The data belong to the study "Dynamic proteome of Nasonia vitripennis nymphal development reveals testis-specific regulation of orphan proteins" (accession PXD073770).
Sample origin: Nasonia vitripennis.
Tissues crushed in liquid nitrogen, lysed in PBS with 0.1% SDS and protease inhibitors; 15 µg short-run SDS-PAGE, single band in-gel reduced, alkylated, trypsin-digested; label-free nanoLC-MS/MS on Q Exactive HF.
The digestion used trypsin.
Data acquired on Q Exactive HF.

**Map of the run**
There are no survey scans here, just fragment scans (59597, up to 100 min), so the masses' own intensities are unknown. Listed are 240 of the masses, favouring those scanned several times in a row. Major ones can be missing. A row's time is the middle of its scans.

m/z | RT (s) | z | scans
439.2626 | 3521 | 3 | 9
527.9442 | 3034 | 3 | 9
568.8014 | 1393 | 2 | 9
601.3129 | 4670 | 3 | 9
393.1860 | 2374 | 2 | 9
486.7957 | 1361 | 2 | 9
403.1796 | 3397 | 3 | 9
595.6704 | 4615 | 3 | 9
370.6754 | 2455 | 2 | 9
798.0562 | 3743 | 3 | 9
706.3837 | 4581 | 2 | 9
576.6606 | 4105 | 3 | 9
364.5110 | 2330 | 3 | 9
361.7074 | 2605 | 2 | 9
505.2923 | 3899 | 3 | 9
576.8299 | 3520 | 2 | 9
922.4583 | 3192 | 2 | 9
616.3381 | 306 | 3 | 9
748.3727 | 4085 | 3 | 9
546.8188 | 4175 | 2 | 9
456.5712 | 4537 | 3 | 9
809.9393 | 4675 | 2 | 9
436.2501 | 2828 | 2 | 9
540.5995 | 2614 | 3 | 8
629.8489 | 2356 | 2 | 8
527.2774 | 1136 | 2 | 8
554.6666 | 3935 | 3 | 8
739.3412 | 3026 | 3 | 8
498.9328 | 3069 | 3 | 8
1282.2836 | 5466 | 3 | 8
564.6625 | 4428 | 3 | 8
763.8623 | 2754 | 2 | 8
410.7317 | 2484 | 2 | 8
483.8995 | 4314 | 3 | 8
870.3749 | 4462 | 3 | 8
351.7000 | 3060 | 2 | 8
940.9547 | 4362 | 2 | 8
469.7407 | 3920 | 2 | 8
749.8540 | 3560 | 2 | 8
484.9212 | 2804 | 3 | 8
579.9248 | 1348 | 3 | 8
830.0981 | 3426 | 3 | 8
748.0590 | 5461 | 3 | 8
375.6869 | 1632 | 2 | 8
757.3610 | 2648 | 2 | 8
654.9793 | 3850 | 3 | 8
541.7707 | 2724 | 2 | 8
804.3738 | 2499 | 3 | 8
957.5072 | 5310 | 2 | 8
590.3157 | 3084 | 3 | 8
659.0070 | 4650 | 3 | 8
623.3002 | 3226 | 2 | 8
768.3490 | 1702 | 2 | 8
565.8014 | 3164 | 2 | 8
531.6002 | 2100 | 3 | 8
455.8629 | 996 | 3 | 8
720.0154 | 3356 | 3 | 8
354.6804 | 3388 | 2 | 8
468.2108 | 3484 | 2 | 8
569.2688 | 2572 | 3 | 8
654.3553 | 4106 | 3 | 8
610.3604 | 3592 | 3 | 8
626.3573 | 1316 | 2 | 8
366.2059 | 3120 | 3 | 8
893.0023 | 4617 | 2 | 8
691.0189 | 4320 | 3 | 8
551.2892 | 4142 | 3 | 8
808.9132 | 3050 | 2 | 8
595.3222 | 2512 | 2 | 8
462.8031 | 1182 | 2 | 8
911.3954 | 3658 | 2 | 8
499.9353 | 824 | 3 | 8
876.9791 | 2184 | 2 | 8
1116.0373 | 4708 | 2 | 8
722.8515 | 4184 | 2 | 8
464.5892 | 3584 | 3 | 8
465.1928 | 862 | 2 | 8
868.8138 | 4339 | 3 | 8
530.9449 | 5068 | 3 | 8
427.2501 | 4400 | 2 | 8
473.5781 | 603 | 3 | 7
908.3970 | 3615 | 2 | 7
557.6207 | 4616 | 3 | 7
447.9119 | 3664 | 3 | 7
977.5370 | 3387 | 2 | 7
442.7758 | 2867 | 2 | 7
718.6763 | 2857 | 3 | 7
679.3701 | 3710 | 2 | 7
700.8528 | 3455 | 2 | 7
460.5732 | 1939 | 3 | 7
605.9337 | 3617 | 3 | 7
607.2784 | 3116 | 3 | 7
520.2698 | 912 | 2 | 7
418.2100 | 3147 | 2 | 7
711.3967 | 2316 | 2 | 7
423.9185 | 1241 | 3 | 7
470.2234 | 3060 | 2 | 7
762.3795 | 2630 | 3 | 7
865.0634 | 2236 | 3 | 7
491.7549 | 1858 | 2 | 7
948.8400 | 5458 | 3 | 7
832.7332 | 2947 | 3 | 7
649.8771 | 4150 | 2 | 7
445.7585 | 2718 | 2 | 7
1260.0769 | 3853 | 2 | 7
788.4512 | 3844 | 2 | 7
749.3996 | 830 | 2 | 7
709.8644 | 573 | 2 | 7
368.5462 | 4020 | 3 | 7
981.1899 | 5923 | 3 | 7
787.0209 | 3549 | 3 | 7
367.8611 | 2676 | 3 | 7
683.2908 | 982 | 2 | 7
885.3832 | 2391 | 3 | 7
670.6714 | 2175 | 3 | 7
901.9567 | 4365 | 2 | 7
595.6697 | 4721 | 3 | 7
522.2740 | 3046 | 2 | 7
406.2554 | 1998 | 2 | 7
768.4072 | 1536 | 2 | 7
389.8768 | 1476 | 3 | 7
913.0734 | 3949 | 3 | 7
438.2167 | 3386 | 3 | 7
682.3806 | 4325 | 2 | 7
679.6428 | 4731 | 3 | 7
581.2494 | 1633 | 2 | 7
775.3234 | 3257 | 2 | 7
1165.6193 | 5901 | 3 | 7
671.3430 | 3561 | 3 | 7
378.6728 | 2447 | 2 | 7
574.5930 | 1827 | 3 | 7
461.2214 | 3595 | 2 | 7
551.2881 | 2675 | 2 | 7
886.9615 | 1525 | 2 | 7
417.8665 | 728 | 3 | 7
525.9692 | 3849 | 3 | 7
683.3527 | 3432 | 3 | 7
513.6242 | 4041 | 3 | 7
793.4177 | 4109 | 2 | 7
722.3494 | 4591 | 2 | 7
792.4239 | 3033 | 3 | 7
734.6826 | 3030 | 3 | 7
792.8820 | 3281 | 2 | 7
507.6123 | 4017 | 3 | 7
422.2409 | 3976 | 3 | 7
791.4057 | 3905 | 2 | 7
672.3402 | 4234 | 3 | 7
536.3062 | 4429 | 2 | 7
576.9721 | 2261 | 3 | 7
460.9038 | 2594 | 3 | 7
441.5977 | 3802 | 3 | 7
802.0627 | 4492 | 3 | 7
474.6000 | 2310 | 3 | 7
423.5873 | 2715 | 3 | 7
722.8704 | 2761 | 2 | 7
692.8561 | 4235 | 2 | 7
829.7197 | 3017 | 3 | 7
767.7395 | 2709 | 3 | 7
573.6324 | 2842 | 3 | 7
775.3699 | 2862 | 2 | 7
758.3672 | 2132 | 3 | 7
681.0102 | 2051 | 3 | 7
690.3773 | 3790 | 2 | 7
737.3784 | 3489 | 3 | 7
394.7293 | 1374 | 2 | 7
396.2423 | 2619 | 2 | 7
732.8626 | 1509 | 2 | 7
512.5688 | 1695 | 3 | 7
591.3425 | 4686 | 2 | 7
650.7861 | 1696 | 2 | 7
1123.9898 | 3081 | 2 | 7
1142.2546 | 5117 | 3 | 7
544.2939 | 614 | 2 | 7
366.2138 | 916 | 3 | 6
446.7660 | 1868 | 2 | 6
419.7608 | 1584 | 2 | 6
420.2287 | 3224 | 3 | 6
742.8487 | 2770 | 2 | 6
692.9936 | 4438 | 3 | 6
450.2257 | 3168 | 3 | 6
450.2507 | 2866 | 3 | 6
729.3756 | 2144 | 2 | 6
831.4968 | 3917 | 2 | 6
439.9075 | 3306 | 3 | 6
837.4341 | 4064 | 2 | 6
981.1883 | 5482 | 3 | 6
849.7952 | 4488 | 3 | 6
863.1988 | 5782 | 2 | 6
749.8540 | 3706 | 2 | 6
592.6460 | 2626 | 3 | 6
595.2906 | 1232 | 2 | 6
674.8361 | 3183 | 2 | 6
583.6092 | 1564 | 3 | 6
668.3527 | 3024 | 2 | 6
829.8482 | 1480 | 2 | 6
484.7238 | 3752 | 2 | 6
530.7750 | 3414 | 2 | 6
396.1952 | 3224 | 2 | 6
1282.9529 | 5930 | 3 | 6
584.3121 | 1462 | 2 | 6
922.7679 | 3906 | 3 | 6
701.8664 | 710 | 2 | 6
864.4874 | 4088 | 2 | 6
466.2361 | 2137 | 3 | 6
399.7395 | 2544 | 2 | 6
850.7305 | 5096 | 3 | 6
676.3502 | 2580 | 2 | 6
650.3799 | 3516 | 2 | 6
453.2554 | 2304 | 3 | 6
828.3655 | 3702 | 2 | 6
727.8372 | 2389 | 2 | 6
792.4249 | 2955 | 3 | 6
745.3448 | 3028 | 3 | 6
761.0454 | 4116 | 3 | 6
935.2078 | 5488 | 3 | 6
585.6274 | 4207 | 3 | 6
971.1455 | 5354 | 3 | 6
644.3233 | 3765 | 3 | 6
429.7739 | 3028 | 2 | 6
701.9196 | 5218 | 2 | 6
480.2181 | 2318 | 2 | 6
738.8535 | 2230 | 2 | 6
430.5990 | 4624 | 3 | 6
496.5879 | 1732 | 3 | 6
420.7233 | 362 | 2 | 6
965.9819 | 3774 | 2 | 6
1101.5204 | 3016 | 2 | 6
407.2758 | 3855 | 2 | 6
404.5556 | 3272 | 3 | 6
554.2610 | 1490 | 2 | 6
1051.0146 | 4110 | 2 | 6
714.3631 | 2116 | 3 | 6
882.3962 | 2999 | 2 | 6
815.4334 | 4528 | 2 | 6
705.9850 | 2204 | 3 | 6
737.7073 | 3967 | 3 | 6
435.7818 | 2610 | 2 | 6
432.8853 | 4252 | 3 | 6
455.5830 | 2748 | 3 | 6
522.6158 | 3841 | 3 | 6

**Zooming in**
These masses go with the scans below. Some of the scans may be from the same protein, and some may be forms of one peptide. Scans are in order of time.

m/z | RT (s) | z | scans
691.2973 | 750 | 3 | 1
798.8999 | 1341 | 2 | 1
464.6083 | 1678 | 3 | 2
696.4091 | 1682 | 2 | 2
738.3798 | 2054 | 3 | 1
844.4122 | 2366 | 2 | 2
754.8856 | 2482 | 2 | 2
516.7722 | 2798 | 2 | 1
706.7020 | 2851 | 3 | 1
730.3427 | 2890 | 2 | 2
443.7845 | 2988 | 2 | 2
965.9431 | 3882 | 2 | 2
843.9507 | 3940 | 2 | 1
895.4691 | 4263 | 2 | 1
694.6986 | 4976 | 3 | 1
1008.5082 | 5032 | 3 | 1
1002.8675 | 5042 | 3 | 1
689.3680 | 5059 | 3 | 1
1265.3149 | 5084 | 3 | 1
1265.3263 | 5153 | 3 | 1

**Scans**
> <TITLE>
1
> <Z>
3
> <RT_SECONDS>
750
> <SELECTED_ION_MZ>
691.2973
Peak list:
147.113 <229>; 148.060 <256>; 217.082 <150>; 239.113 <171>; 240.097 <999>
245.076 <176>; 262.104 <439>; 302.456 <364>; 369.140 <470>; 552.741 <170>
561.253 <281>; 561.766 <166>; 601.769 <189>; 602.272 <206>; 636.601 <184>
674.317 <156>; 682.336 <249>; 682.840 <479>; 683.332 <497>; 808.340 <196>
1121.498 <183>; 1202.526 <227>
ID: none found

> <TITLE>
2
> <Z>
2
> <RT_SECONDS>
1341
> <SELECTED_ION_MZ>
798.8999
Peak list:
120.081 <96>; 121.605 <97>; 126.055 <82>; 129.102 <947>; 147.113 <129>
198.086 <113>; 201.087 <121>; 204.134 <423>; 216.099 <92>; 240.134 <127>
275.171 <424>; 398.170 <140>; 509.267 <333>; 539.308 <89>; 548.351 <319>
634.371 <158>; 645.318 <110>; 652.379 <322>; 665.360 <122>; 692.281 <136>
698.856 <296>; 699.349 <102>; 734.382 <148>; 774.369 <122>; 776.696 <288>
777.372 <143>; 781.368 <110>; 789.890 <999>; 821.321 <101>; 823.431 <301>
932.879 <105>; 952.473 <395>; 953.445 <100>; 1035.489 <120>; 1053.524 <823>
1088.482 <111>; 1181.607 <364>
ID: EASQKTEGTGVSFAGK (99%)
Protein: Ran-GTPase activating protein 1 C-terminal domain-containing protein (100122043, A0A7M7HD47)
Labelled peaks:
- 789.890: prec-H2O++
- 129.102: y1-H2O+
- 1053.524: y11+
- 275.171: y3+
- 204.134: y2+
- 952.473: y10+
- 1181.607: y12+
- 509.267: y5+
- 823.431: y9+
- 698.856: y14++
- 734.382: y15++
- 398.170: b4-H2O+
- 147.113: y1+
- 774.369: b7+
- 665.360: y7+
- 201.087: b2+
- 198.086: int SQ-H2O
- 645.318: b6+
- 120.081: imm. F
- 216.099: int SQ

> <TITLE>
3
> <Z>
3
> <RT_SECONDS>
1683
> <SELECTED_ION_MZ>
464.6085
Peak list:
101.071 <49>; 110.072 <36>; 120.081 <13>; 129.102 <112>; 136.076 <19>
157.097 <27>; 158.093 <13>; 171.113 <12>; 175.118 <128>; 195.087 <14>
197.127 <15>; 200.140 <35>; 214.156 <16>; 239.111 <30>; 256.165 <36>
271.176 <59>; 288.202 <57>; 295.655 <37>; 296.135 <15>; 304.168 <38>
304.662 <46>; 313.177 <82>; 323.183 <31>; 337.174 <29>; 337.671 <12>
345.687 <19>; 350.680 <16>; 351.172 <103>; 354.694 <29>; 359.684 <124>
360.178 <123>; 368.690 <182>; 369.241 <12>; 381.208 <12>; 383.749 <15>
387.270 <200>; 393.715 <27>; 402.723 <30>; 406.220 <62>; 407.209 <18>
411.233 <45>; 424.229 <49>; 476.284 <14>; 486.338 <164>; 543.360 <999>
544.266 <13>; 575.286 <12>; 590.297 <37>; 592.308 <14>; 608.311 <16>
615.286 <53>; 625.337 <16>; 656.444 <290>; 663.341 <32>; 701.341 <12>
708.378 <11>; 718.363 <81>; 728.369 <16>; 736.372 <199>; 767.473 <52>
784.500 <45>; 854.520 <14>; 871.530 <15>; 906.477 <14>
ID: KGHTPSQIGVVLR (99%)
Protein: Small ribosomal subunit protein uS15 (A0A7M7PYN0)
Labelled peaks:
- 543.360: y5+
- 656.444: y6+
- 387.270: y3+
- 736.372: b7+
- 368.690: b7++
- 486.338: y4+
- 175.118: y1+
- 359.684: b7-H2O++
- 360.178: b7-NH3++
- 129.102: int GV-CO
- 718.363: b7-H2O+
- 406.220: b4-H2O+
- 271.176: y2-NH3+
- 288.202: y2+
- 767.473: y7-NH3+
- 101.071: imm. Q
- 424.229: b4+
- 304.662: b6++
- 784.500: y7+
- 590.297: b6-H2O+
- 295.655: b6-H2O++
- 110.072: imm. H
- 256.165: int GVV
- 323.183: b3+
- 239.111: int HT
- 157.097: int GV
- 608.311: b6+
- 871.530: y8+
- 296.135: int GHT
- 906.477: b9+
- 476.284: y9-NH3++
- 195.087: int GH
- 158.093: y1-NH3+
- 171.113: int IG
- 708.378: a7+

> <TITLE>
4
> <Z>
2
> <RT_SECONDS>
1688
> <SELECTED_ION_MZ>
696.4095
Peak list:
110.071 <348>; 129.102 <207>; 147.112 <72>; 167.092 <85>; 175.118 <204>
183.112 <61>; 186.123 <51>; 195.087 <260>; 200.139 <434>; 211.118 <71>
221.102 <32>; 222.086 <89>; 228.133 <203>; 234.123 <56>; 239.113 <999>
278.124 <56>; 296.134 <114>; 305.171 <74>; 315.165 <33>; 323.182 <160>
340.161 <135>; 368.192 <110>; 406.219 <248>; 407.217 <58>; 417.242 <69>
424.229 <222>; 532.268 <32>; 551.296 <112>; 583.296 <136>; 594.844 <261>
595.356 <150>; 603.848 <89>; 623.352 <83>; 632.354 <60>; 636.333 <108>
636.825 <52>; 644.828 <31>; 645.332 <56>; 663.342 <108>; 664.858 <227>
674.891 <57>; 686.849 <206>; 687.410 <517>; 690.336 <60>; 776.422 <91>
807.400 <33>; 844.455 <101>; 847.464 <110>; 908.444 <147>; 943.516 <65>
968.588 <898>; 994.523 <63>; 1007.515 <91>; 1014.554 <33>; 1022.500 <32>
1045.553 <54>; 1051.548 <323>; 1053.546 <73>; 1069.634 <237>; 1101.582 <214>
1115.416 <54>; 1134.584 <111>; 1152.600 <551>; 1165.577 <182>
Same neutral mass as scan 3, in a different charge state and at about the same time. Recurring here: that scan's b3+, b4+ and y1+.
ID: KGHTPSQIGVVLR (90%)
Protein: Small ribosomal subunit protein uS15 (A0A7M7PYN0)
Labelled peaks:
- 968.588: y9+
- 110.071: imm. H
- 594.844: y11-H2O++
- 406.219: b4-H2O+
- 1069.634: y10+
- 424.229: b4+
- 175.118: y1+
- 323.182: b3+
- 296.134: int GHT
- 603.848: y11++
- 623.352: y12-H2O++
- 305.171: b3-H2O+
- 278.124: int GHT-H2O
- 186.123: b2+

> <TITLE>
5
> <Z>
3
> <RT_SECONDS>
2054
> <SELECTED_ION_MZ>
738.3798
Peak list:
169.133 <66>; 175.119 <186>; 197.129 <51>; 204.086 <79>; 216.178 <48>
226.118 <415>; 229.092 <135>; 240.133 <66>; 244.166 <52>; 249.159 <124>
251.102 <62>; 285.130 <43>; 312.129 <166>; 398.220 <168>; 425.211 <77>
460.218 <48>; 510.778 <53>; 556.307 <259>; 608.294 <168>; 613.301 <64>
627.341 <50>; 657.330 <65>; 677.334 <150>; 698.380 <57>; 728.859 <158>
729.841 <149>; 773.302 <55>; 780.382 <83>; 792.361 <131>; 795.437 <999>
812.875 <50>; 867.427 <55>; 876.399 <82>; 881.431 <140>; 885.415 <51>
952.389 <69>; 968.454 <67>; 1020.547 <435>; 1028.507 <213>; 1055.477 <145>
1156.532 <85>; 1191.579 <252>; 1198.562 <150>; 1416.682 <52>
ID: KAPAPQYASNYPQPAAPQSPK as its M+2 isotope (90%)
Protein: LIM zinc-binding domain-containing protein (A0A7M7H1U9)
Labelled peaks:
- 795.437: y8+
- 1020.547: y10+
- 226.118: int PQ
- 556.307: y5+
- 1191.579: b11+
- 1028.507: b10+
- 398.220: y8++
- 240.133: int APA
- 698.380: y7+
- 510.778: y10++
- 244.166: y2+
- 1416.682: b13+
- 627.341: y6+
- 460.218: int APQY

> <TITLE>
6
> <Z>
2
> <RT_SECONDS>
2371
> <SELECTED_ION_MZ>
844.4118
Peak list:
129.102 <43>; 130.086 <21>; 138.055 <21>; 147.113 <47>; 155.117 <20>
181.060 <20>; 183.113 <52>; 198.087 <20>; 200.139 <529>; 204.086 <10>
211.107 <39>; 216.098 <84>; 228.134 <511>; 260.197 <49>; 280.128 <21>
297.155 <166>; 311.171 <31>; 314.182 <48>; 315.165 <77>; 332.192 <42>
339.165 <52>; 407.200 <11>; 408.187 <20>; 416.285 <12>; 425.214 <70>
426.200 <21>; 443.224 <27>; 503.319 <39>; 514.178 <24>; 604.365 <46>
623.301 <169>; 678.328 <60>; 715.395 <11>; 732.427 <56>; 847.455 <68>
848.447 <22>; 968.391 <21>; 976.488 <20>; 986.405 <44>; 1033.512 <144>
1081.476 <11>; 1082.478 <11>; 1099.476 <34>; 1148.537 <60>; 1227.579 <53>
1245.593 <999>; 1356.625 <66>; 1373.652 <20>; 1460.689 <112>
ID: NLSQPDGEDQTSGVLK (99%)
Protein: Ran-GTPase activating protein 1 C-terminal domain-containing protein (100122043, A0A7M7HD47)
Labelled peaks:
- 1245.593: y12+
- 200.139: a2+
- 228.134: b2+
- 623.301: y12++
- 297.155: b3-H2O+
- 1033.512: y10+
- 1460.689: y14+
- 216.098: int SQ
- 315.165: b3+
- 425.214: b4-H2O+
- 847.455: y8+
- 1356.625: y13-NH3+
- 678.328: y13-H2O++
- 1148.537: y11+
- 732.427: y7+
- 1227.579: y12-H2O+
- 260.197: y2+
- 147.113: y1+
- 604.365: y6+
- 129.102: y1-H2O+
- 211.107: b2-NH3+
- 503.319: y5+
- 443.224: b4+
- 514.178: int PDGED
- 426.200: b4-NH3+
- 130.086: y1-NH3+
- 198.087: int SQ-H2O
- 1373.652: y13+
- 976.488: y9+
- 416.285: y4+
- 715.395: y7-NH3+

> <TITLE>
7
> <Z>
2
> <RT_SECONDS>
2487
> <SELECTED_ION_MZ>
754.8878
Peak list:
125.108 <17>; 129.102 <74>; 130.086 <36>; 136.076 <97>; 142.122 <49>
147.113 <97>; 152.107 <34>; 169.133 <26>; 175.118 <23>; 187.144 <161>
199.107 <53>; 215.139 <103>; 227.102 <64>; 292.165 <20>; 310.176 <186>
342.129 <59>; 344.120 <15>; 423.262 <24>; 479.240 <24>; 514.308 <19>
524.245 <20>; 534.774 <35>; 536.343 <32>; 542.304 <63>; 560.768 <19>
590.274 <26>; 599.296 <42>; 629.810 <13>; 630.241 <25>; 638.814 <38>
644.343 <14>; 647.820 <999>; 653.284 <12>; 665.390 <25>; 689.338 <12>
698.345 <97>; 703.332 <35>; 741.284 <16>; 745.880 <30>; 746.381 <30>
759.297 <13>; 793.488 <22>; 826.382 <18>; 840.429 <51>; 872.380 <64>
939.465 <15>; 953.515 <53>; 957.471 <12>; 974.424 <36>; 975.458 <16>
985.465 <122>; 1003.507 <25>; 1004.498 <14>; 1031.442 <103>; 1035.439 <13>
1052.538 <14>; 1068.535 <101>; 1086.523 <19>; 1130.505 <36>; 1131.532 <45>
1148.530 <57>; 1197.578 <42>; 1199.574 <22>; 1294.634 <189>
ID: LTPEDC[Carbamidomethyl]KELIYK (99%)
Protein: Small ribosomal subunit protein uS15 (A0A7M7PYN0)
Labelled peaks:
- 647.820: y10++
- 1294.634: y10+
- 310.176: y2+
- 187.144: a2+
- 215.139: b2+
- 1068.535: y8+
- 698.345: y11++
- 136.076: imm. Y
- 147.113: y1+
- 129.102: y1-H2O+
- 227.102: int PE
- 342.129: int PED
- 199.107: int TP
- 953.515: y7+
- 1197.578: y9+
- 599.296: y9++
- 638.814: y10-H2O++
- 130.086: y1-NH3+
- 534.774: y8++
- 536.343: y4+
- 746.381: prec-NH3++
- 745.880: prec-H2O++
- 665.390: y5+
- 423.262: y3+
- 793.488: y6+
- 292.165: y2-H2O+
- 1086.523: b9+
- 826.382: b7-H2O+
- 759.297: int PEDC[Carbamidomethyl]KE
- 689.338: y11-H2O++

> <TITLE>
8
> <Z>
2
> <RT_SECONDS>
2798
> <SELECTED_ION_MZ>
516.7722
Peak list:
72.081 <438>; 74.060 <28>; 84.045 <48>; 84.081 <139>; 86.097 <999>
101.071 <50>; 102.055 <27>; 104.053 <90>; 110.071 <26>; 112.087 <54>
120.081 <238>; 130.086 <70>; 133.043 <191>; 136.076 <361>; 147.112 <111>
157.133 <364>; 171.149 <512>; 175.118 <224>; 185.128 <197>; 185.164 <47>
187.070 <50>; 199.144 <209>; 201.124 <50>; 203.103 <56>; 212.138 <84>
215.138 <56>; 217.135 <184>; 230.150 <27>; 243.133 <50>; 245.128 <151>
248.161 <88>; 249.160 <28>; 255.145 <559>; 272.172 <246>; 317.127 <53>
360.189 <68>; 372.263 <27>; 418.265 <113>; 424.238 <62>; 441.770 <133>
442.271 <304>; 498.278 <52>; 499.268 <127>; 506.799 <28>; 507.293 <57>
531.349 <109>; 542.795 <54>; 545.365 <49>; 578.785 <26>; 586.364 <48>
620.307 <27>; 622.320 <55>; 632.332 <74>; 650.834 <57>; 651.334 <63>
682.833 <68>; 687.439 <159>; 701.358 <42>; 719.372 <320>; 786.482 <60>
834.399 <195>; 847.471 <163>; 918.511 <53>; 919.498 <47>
ID: VVDPFQEAK (99%)
Protein: Ran-GTPase activating protein 1 C-terminal domain-containing protein (100122043, A0A7M7HD47)
Labelled peaks:
- 171.149: a2+
- 72.081: imm. V
- 719.372: y6+
- 120.081: imm. F
- 199.144: b2+
- 834.399: y7+
- 84.081: imm. K-NH3
- 147.112: y1+
- 130.086: y1-NH3+
- 360.189: y6++
- 622.320: y5+
- 201.124: y2-NH3+
- 101.071: imm. Q
- 84.045: imm. E-H2O
- 701.358: y6-H2O+
- 102.055: imm. E
Probable second peptide in the scan: LAC[Carbamidomethyl]GVIGITK/2 at m/z 516.30, with b2+ 185.128, y2+ 248.161, y4+ 418.265, y5+ 531.349, y7+ 687.439, y8+ 847.471, y9+ 918.511

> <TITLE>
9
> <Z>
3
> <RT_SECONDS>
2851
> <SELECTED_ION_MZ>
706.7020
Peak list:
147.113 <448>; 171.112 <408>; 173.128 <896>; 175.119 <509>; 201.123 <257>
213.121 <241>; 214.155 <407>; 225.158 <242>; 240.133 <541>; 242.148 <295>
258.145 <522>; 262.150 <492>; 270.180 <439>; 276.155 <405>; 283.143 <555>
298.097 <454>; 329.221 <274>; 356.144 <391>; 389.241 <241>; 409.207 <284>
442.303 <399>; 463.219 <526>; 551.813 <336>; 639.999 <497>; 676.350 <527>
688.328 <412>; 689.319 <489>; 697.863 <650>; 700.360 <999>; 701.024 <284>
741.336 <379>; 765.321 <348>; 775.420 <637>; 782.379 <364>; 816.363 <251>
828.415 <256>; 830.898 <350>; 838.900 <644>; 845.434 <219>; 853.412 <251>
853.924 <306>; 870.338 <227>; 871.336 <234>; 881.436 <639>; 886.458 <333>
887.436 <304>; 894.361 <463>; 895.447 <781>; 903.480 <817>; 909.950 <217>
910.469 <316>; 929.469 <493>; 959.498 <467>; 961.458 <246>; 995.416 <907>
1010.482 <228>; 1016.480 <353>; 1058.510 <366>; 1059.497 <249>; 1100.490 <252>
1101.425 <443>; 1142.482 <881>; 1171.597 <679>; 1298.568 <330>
ID: SLKLNTEDDAKQVSEAIEK (99%)
Protein: Ran-GTPase activating protein 1 C-terminal domain-containing protein (100122043, A0A7M7HD47)
Labelled peaks:
- 173.128: a2+
- 903.480: y8+
- 895.447: y16++
- 838.900: y15++
- 775.420: y7+
- 676.350: y6+
- 258.145: y2-H2O+
- 639.999: y17+++
- 959.498: y17++
- 147.113: y1+
- 276.155: y2+
- 442.303: b4+
- 1016.480: b9+
- 551.813: y10++
- 886.458: y8-NH3+
- 701.024: prec-NH3+++
- 329.221: b3+
- 201.123: b2+
- 389.241: y3+
Probable second peptide in the scan: IGVFTEDEDTTGK/2 at m/z 706.33, with b2+ 171.112, b3+ 270.180, y7+ 765.321, y9+ 995.416, y10+ 1142.482, y12+ 1298.568

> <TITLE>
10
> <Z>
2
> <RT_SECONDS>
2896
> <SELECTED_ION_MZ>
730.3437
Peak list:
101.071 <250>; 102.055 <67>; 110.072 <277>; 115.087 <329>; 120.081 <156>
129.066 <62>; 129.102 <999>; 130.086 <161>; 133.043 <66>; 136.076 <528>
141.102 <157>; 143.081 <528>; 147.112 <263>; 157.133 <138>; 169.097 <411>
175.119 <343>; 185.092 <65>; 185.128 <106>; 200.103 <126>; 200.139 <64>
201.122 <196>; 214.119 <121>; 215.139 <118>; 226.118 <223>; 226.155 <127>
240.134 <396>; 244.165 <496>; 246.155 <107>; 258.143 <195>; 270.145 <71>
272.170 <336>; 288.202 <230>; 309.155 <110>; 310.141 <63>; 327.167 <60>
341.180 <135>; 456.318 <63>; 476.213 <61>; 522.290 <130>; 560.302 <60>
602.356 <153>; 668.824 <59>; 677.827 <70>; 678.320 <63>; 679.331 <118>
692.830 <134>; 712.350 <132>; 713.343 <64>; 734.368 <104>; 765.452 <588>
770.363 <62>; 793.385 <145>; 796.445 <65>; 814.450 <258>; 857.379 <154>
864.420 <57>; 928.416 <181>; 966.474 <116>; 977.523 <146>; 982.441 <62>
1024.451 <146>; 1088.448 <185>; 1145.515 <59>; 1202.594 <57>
ID: VSALC[Carbamidomethyl]ASGYM[Oxidation]DIR as its M+1 isotope (99%)
Protein: Ran-GTPase activating protein 1 C-terminal domain-containing protein (100122043, A0A7M7HD47)
Labelled peaks:
- 136.076: imm. Y
- 169.097: b2-H2O+
- 240.134: b3-H2O+
- 175.119: y1+
- 288.202: y2+
- 258.143: b3+
- 1088.448: y9+
- 928.416: y8+
- 857.379: y7+
- 1024.451: y9-CH4SO+
- 793.385: y7-CH4SO+
- 133.043: imm. C(cam)
- 864.420: y8-CH4SO+

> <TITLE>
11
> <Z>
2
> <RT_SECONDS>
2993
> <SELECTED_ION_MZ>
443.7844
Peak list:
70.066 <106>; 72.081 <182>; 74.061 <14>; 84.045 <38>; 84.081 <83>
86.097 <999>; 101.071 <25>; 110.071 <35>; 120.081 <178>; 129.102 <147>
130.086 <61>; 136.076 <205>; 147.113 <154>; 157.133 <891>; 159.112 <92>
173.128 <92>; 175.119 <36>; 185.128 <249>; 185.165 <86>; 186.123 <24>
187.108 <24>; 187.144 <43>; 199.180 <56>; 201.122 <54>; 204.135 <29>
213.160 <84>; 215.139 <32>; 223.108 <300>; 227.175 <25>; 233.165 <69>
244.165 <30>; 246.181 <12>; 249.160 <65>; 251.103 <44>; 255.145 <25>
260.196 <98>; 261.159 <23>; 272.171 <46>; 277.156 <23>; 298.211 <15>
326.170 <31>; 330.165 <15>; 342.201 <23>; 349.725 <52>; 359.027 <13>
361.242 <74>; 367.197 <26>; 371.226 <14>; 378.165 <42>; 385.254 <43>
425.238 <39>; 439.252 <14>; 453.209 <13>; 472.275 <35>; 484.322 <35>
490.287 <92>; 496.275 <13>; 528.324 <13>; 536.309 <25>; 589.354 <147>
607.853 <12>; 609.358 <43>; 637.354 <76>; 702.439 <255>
ID: AILVETLK (99%)
Protein: Ran-GTPase activating protein 1 C-terminal domain-containing protein (100122043, A0A7M7HD47)
Labelled peaks:
- 86.097: imm. L/I
- 157.133: a2+
- 702.439: y6+
- 185.128: b2+
- 72.081: imm. V
- 147.113: y1+
- 129.102: y1-H2O+
- 589.354: y5+
- 260.196: y2+
- 490.287: y4+
- 185.165: int LV-CO
- 213.160: int LV
- 84.081: imm. K-NH3
- 361.242: y3+
- 130.086: y1-NH3+
- 199.180: int IL-CO
- 609.358: b6-H2O+
- 187.144: int TL-CO
- 84.045: imm. E-H2O
- 472.275: y4-H2O+
- 215.139: int TL
- 227.175: int IL
- 342.201: int LVE
- 330.165: int VET
- 298.211: b3+
- 74.061: imm. T

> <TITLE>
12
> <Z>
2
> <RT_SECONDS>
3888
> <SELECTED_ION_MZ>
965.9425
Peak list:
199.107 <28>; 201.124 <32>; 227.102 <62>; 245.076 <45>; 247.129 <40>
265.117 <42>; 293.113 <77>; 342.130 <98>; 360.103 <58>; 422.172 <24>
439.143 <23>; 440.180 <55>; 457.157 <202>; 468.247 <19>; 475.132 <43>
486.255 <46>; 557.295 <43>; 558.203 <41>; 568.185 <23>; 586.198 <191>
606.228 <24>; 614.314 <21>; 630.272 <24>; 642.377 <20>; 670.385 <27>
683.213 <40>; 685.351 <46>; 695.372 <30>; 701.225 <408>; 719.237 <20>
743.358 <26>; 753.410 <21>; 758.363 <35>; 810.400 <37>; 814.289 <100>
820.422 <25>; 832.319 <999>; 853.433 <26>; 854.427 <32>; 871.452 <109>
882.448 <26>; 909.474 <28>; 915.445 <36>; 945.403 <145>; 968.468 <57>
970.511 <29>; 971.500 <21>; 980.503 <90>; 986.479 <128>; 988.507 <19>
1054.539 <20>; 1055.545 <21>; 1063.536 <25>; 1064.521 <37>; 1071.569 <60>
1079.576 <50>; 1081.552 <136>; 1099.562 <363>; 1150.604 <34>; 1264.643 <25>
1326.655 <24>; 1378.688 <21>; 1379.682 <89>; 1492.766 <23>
ID: DLKEAQETALPEDDEDL (99%)
Protein: GTP-binding nuclear protein (100114116, A0A7M7T8U8)
Labelled peaks:
- 832.319: y7+
- 701.225: int PEDDED
- 1099.562: b10+
- 457.157: int PEDD
- 586.198: int PEDDE
- 945.403: y8+
- 1081.552: b10-H2O+
- 986.479: b9+
- 342.130: int PED
- 227.102: int PE
- 1071.569: a10+
- 360.103: int EDD
- 968.468: b9-H2O+
- 486.255: b4+
- 685.351: b6+
- 245.076: int ED
- 557.295: b5+
- 475.132: int DDED
- 247.129: y2+
- 915.445: b8+
- 201.124: a2+
- 199.107: int PE-CO
- 606.228: y5+
- 468.247: b4-H2O+

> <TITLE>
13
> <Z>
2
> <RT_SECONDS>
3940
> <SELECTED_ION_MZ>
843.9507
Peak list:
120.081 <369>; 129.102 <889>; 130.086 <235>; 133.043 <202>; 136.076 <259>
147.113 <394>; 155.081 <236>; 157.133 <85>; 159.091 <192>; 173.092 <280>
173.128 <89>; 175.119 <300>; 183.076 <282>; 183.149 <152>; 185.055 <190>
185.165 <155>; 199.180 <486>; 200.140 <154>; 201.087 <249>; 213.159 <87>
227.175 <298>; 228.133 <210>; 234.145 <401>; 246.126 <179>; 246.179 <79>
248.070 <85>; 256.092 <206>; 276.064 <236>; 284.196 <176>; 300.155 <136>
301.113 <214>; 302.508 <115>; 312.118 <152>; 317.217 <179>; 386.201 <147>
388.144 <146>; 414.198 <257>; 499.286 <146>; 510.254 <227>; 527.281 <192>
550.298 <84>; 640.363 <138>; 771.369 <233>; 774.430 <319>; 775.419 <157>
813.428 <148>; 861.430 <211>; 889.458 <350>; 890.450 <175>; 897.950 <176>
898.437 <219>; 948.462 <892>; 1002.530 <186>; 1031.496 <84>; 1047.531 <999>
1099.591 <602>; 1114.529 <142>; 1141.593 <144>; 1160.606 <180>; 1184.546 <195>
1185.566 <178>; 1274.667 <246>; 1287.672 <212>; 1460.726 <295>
ID: ILGENIVSNDDSLAVK (99%)
Protein: Nuclear pore complex protein Nup98-Nup96 (A0A7M7Q9I8)
Labelled peaks:
- 1047.531: y10+
- 948.462: y9+
- 129.102: y1-H2O+
- 199.180: a2+
- 147.113: y1+
- 227.175: b2+
- 1460.726: y14+
- 414.198: int LGEN
- 1274.667: y12+
- 130.086: y1-NH3+
- 510.254: b5-NH3+
- 301.113: int GEN
- 861.430: y8+
- 527.281: b5+
- 1160.606: y11+
- 317.217: y3+
- 284.196: b3+
- 499.286: a5+
- 640.363: b6+
- 300.155: int LGE
- 246.179: y2+

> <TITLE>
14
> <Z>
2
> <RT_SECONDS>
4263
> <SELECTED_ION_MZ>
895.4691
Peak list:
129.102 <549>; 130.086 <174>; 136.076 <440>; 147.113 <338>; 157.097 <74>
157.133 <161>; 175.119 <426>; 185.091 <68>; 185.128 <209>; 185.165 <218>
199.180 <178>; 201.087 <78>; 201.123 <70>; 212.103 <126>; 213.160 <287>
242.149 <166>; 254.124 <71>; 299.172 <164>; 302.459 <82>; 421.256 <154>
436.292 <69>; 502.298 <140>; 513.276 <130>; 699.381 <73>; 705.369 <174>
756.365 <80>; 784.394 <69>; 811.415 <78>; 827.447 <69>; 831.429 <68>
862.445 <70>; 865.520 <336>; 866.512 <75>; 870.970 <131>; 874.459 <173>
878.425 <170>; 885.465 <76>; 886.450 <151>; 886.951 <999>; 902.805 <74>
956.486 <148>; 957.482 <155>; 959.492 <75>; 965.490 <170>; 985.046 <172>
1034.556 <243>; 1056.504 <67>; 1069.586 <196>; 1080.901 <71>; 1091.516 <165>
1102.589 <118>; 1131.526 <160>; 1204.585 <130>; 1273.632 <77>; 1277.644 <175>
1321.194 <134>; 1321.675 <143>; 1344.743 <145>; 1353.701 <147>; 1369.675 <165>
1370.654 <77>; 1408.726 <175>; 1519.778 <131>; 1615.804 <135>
ID: NRLENEGATALAEVFR (90%)
Protein: Ran-GTPase activating protein 1 C-terminal domain-containing protein (100122043, A0A7M7HD47)
Labelled peaks:
- 886.951: prec-NH3++
- 175.119: y1+
- 1034.556: y10+
- 1277.644: y12+
- 1369.675: b13+
- 421.256: y3+
- 886.450: prec-H2O++
- 1615.804: b15+
- 1519.778: y14+
- 513.276: b4+
- 756.365: b6+
- 254.124: b2-NH3+
- 1056.504: b10+

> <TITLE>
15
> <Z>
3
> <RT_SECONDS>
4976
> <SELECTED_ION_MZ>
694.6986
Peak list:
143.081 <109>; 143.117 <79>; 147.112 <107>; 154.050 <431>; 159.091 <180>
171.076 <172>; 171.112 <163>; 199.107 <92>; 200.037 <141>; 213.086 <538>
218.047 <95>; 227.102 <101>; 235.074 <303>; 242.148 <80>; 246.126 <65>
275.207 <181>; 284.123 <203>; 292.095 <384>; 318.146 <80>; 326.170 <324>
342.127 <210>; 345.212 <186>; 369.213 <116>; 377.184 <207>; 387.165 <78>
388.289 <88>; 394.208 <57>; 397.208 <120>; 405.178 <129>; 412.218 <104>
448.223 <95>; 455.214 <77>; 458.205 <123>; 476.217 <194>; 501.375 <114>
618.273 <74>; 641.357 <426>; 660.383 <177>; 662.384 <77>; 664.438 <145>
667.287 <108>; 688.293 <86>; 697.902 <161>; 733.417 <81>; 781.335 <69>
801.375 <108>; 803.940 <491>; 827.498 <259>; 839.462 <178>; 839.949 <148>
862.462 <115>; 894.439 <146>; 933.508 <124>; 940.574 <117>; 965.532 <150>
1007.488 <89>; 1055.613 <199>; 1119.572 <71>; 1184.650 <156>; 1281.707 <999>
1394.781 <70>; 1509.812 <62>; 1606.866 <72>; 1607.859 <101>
ID: SM[Oxidation]GLAPDLPEDLYYLIKK (99%)
Protein: Small ribosomal subunit protein uS15 (A0A7M7PYN0)
Labelled peaks:
- 1281.707: y10+
- 213.086: int PD
- 803.940: y13++
- 641.357: y10++
- 292.095: b3+
- 326.170: int PDL
- 235.074: b2+
- 827.498: y6+
- 342.127: int PED
- 377.184: a4+
- 284.123: int APD
- 1055.613: y8+
- 476.217: b5+
- 275.207: y2+
- 839.462: y14++
- 171.076: b2-CH4SO+
- 171.112: int GL
- 697.902: y11++
- 1184.650: y9+
- 664.438: y5+
- 405.178: b4+
- 458.205: b5-H2O+
- 397.208: int LAPD
- 940.574: y7+
- 501.375: y4+
- 801.375: b8+
- 667.287: int PDLPED
- 147.112: y1+
- 412.218: b5-CH4SO+
- 227.102: int PE
- 1607.859: y13+ iso1
- 448.223: a5+
- 199.107: int PE-CO
- 388.289: y3+
- 688.293: b7+
- 318.146: int M[Oxidation]GL
- 242.148: int GLA
- 143.117: int GL-CO
- 387.165: b4-H2O+
- 455.214: int DLPE
- 618.273: int PEDLY
- 1606.866: y13+
- 1394.781: y11+
- 781.335: int PEDLYY
- 1509.812: y12+
Probable second peptide in the scan: GHAAPILYAAWAEAGLFPTK/3 at m/z 695.37, with y3+ 345.212, b7+ 660.383, y6+ 662.384, y7+ 733.417, y8+ 862.462, y10+ 1119.572

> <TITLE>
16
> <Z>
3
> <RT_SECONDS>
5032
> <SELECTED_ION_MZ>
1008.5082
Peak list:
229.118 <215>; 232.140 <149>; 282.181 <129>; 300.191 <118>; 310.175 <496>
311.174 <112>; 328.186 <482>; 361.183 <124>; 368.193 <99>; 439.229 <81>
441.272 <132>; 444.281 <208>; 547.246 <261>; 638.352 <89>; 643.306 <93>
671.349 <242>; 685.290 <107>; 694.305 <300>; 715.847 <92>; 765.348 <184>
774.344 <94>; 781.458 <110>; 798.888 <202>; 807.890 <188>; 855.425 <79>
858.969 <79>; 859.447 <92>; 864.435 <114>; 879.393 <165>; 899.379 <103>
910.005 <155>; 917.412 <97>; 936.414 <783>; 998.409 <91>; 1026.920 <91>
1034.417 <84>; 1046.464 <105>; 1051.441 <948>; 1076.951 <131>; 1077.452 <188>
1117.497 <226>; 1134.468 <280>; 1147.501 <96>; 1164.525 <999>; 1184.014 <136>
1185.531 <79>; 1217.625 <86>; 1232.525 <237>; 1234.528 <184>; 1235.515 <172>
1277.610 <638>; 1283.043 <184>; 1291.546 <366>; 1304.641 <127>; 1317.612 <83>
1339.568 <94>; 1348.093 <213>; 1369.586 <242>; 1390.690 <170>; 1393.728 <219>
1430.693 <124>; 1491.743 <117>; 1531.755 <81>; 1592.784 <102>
ID: GAGSIADAMADKTQLTTLILDGNAFGEEGR as its M+1 isotope (90%)
Protein: Ran-GTPase activating protein 1 C-terminal domain-containing protein (100122043, A0A7M7HD47)
Labelled peaks:
- 1164.525: y11+
- 1051.441: y10+
- 936.414: y9+
- 1277.610: y12+
- 547.246: y5+
- 229.118: int LD
- 807.890: b17-H2O++
- 765.348: y7+
- 1390.690: y13+
- 879.393: y8+
- 232.140: y2+
- 361.183: y3+
- 1430.693: b15+
- 1491.743: y14+
- 864.435: b18-H2O++
- 1592.784: y15+
- 368.193: b5-H2O+
- 1147.501: y11-NH3+
- 774.344: b9+
- 643.306: b8+
- 715.847: b15++
- 1034.417: y10-NH3+
- 1317.612: b14+
- 439.229: b6-H2O+

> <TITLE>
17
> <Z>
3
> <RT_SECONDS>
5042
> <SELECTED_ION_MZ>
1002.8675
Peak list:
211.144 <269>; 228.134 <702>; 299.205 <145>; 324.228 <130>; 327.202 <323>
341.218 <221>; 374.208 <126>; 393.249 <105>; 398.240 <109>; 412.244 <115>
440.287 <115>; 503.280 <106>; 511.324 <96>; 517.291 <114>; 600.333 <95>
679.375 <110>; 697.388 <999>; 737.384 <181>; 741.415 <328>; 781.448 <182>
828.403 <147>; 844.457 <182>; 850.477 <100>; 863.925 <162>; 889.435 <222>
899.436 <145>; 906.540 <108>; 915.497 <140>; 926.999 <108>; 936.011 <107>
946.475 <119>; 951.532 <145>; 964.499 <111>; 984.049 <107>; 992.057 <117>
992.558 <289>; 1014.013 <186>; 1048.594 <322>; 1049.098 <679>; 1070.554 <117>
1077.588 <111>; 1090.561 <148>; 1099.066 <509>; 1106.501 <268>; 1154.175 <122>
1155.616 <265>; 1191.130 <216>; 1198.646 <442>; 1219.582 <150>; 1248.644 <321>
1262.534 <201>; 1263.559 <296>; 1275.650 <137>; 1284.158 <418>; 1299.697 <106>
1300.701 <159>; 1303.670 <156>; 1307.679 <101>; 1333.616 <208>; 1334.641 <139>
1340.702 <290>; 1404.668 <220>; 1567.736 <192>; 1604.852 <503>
ID: GAVVLADALGINGNHPSLTELNLSFNEIK (99%)
Protein: Ran-GTPase activating protein 1 C-terminal domain-containing protein (100122043, A0A7M7HD47)
Labelled peaks:
- 697.388: b8+
- 228.134: b3+
- 1099.066: y20++
- 1604.852: y14+
- 1284.158: y24++
- 327.202: b4+
- 1248.644: y23++
- 1340.702: y25++
- 1155.616: y21++
- 341.218: int LNL
- 1191.130: y22++
- 1014.013: y18++
- 737.384: y6+
- 1090.561: y20-NH3++
- 299.205: a4+
- 1275.650: y24-NH3++
- 1070.554: y19++
- 440.287: b5+
- 1077.588: y9+
- 964.499: y8+
- 679.375: b8-H2O+
- 398.240: int LGIN
- 503.280: y4+
- 1307.679: y11+
- 850.477: y7+
- 511.324: b6+

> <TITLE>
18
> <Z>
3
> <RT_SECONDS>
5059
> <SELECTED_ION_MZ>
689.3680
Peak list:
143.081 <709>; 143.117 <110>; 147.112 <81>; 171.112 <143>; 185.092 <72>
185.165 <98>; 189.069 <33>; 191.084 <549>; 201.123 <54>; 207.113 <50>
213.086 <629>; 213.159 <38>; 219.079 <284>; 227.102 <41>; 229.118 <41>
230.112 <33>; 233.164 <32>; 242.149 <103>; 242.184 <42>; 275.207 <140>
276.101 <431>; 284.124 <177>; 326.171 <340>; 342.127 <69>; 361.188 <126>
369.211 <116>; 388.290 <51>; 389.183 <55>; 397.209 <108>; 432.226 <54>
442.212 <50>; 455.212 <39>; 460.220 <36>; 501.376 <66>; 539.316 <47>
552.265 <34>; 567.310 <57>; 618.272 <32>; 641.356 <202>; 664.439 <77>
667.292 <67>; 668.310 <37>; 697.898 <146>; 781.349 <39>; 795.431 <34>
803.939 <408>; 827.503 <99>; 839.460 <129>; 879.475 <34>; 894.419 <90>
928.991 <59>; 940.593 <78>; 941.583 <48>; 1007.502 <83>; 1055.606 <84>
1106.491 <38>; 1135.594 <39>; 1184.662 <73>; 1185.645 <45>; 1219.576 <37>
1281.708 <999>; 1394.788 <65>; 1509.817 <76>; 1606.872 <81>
Relative to scan 15, this peptide measures about 15.99 Da lighter. Shared peaks include scan 15's y10+, y10++, y11+, y11++, y12+, y13+, y13++ and y14++. Shifted by that mass: scan 15's b2+ to 219.079, b3+ to 276.101, b4+ to 389.183, b5+ to 460.220.
ID: SMGLAPDLPEDLYYLIKK (99%)
Protein: Small ribosomal subunit protein uS15 (A0A7M7PYN0)
Labelled peaks:
- 1281.708: y10+
- 213.086: int PD
- 191.084: a2+
- 276.101: b3+
- 803.939: y13++
- 326.171: int PDL
- 219.079: b2+
- 641.356: y10++
- 284.124: int APD
- 697.898: y11++
- 171.112: int GL
- 275.207: y2+
- 839.460: y14++
- 361.188: a4+
- 143.117: int GL-CO
- 397.209: int LAPD
- 242.149: int GLA
- 827.503: y6+
- 1055.606: y8+
- 147.112: y1+
- 1606.872: y13+
- 940.593: y7+
- 664.439: y5+
- 1509.817: y12+
- 1184.662: y9+
- 185.092: int PD-CO
- 342.127: int PED
- 667.292: int PDLPED
- 501.376: y4+
- 1394.788: y11+
- 389.183: b4+
- 432.226: a5+
- 201.123: int DL-CO
- 388.290: y3+
- 442.212: b5-H2O+
- 242.184: int IK
- 229.118: int DL
- 227.102: int PE
- 455.212: int DLPE
- 460.220: b5+
- 795.431: y13-NH3++
- 552.265: int PDLPE
- 189.069: int MG
- 618.272: int PEDLY

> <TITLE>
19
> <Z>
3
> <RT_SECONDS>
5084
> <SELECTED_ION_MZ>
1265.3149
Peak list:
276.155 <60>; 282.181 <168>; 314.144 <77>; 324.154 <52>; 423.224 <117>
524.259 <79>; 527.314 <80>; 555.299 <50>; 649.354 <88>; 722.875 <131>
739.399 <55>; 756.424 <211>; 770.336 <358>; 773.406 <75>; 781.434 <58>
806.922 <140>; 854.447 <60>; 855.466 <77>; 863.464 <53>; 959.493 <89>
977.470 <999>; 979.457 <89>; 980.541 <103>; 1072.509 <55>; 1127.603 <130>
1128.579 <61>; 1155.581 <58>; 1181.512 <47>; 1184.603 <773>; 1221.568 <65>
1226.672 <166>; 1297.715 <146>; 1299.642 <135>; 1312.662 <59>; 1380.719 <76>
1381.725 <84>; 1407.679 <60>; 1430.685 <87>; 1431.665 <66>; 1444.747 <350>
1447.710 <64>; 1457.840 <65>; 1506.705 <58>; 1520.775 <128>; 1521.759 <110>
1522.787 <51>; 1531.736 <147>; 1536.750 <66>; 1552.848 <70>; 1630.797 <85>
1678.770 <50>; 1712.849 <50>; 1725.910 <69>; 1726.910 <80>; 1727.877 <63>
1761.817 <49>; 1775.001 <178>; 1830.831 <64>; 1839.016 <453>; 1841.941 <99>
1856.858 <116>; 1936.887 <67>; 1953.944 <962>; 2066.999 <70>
ID: KLIGDPNLEFVAM[Oxidation]PALLPPEVTMDPQWQQQIEK as its M+2 isotope (99%)
Protein: GTP-binding nuclear protein (100114116, A0A7M7T8U8)
Labelled peaks:
- 977.470: y16++
- 1953.944: y16+
- 1184.603: y9+
- 1839.016: b17+
- 1444.747: b13+
- 1775.001: b17-CH4SO+
- 282.181: int PAL
- 1226.672: b11+
- 1531.736: y12+
- 1297.715: b12+
- 806.922: b15++
- 1299.642: y10+
- 722.875: b13++
- 1127.603: b10+
- 423.224: int PPEV
- 1856.858: y15+
- 980.541: b9+
- 959.493: y7+
- 649.354: b12++
- 1430.685: y11+
- 1630.797: y13+
- 527.314: b5+
- 1726.910: b16+ iso1
- 773.406: y6+
- 2066.999: y17+
- 1725.910: b16+
- 1936.887: y16-NH3+
- 276.155: y2+
- 854.447: b16-H2O++
- 863.464: b16++
- 324.154: int PPE
- 555.299: b10-H2O++

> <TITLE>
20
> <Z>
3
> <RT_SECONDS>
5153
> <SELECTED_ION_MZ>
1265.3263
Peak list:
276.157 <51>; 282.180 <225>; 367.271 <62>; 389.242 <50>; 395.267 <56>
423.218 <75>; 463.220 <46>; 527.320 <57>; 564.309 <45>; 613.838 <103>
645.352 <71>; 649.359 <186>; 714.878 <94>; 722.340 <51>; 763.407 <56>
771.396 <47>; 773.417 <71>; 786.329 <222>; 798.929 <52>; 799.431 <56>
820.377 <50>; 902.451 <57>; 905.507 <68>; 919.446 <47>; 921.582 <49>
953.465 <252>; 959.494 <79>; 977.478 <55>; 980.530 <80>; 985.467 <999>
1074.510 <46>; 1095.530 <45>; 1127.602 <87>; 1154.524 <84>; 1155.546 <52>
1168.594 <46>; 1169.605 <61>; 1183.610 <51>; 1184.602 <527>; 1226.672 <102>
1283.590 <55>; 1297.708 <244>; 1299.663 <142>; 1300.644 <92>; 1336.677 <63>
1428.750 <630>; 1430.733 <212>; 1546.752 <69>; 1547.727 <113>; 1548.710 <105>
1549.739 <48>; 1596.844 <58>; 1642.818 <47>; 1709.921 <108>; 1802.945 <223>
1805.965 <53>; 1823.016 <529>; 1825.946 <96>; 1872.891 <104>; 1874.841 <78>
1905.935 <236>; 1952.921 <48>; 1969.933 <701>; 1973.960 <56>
ID: KLIGDPNLEFVAMPALLPPEVTM[Oxidation]DPQWQQQIEK as its M+2 isotope (99%)
Protein: GTP-binding nuclear protein (100114116, A0A7M7T8U8)
Labelled peaks:
- 985.467: y16++
- 1969.933: y16+
- 1428.750: b13+
- 1823.016: b17+
- 1184.602: y9+
- 953.465: y16-CH4SO++
- 1297.708: b12+
- 1905.935: y16-CH4SO+
- 282.180: int PAL
- 649.359: b12++
- 1547.727: y12+
- 1709.921: b16+
- 1872.891: y15+
- 613.838: b11++
- 1226.672: b11+
- 714.878: b13++
- 1127.602: b10+
- 980.530: b9+
- 959.494: y7+
- 645.352: y5+
- 773.417: y6+
- 1596.844: b15+
- 527.320: b5+
- 763.407: b14++
- 799.431: b15++ iso1
- 395.267: b4-NH3+
- 1805.965: b17-NH3+
- 798.929: b15++
- 276.157: y2+
- 389.242: y3+
- 1952.921: y16-NH3+
- 564.309: b10++

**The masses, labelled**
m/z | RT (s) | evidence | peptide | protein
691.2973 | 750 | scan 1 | not assigned | -
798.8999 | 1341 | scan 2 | EASQKTEGTGVSFAGK | Ran-GTPase activating protein 1 C-terminal domain-containing protein (A0A7M7HD47)
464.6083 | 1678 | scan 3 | KGHTPSQIGVVLR | Small ribosomal subunit protein uS15 (A0A7M7PYN0)
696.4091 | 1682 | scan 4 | KGHTPSQIGVVLR | Small ribosomal subunit protein uS15 (A0A7M7PYN0)
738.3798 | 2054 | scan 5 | KAPAPQYASNYPQPAAPQSPK as its M+2 isotope | LIM zinc-binding domain-containing protein (A0A7M7H1U9)
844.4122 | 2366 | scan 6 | NLSQPDGEDQTSGVLK | Ran-GTPase activating protein 1 C-terminal domain-containing protein (A0A7M7HD47)
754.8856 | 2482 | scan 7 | LTPEDC[Carbamidomethyl]KELIYK | Small ribosomal subunit protein uS15 (A0A7M7PYN0)
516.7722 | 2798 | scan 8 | VVDPFQEAK | Ran-GTPase activating protein 1 C-terminal domain-containing protein (A0A7M7HD47)
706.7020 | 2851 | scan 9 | SLKLNTEDDAKQVSEAIEK | Ran-GTPase activating protein 1 C-terminal domain-containing protein (A0A7M7HD47)
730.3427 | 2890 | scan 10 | VSALC[Carbamidomethyl]ASGYM[Oxidation]DIR as its M+1 isotope | Ran-GTPase activating protein 1 C-terminal domain-containing protein (A0A7M7HD47)
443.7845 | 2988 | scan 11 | AILVETLK | Ran-GTPase activating protein 1 C-terminal domain-containing protein (A0A7M7HD47)
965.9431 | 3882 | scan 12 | DLKEAQETALPEDDEDL | GTP-binding nuclear protein (A0A7M7T8U8)
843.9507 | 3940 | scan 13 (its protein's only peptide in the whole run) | ILGENIVSNDDSLAVK | Nuclear pore complex protein Nup98-Nup96 (A0A7M7Q9I8) (rests on one peptide)
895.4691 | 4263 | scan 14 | NRLENEGATALAEVFR | Ran-GTPase activating protein 1 C-terminal domain-containing protein (A0A7M7HD47)
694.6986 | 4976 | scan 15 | SM[Oxidation]GLAPDLPEDLYYLIKK | Small ribosomal subunit protein uS15 (A0A7M7PYN0)
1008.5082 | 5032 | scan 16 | GAGSIADAMADKTQLTTLILDGNAFGEEGR as its M+1 isotope | Ran-GTPase activating protein 1 C-terminal domain-containing protein (A0A7M7HD47)
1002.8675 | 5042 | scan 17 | GAVVLADALGINGNHPSLTELNLSFNEIK | Ran-GTPase activating protein 1 C-terminal domain-containing protein (A0A7M7HD47)
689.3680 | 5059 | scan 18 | SMGLAPDLPEDLYYLIKK | Small ribosomal subunit protein uS15 (A0A7M7PYN0)
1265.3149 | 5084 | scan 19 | KLIGDPNLEFVAM[Oxidation]PALLPPEVTMDPQWQQQIEK as its M+2 isotope | GTP-binding nuclear protein (A0A7M7T8U8)
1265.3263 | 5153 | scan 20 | KLIGDPNLEFVAMPALLPPEVTM[Oxidation]DPQWQQQIEK as its M+2 isotope | GTP-binding nuclear protein (A0A7M7T8U8)

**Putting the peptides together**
- Scans 2, 6, 8, 9, 10, 11, 14, 16 and 17: 9 peptides of Ran-GTPase activating protein 1 C-terminal domain-containing protein (100122043, A0A7M7HD47). These scans cover residues 15-49, 194-209, 284-312, 315-352, 443-458, 463-475 and 566-574 of its 587 residues.
- Scans 3, 4, 7, 15 and 18: 3 peptides of Small ribosomal subunit protein uS15 (A0A7M7PYN0). These scans cover residues 28-39, 43-55 and 77-94 of its 151 residues.
- Scans 12, 19 and 20: 2 peptides of GTP-binding nuclear protein (100114116, A0A7M7T8U8). These scans cover residues 166-215 of its 215 residues.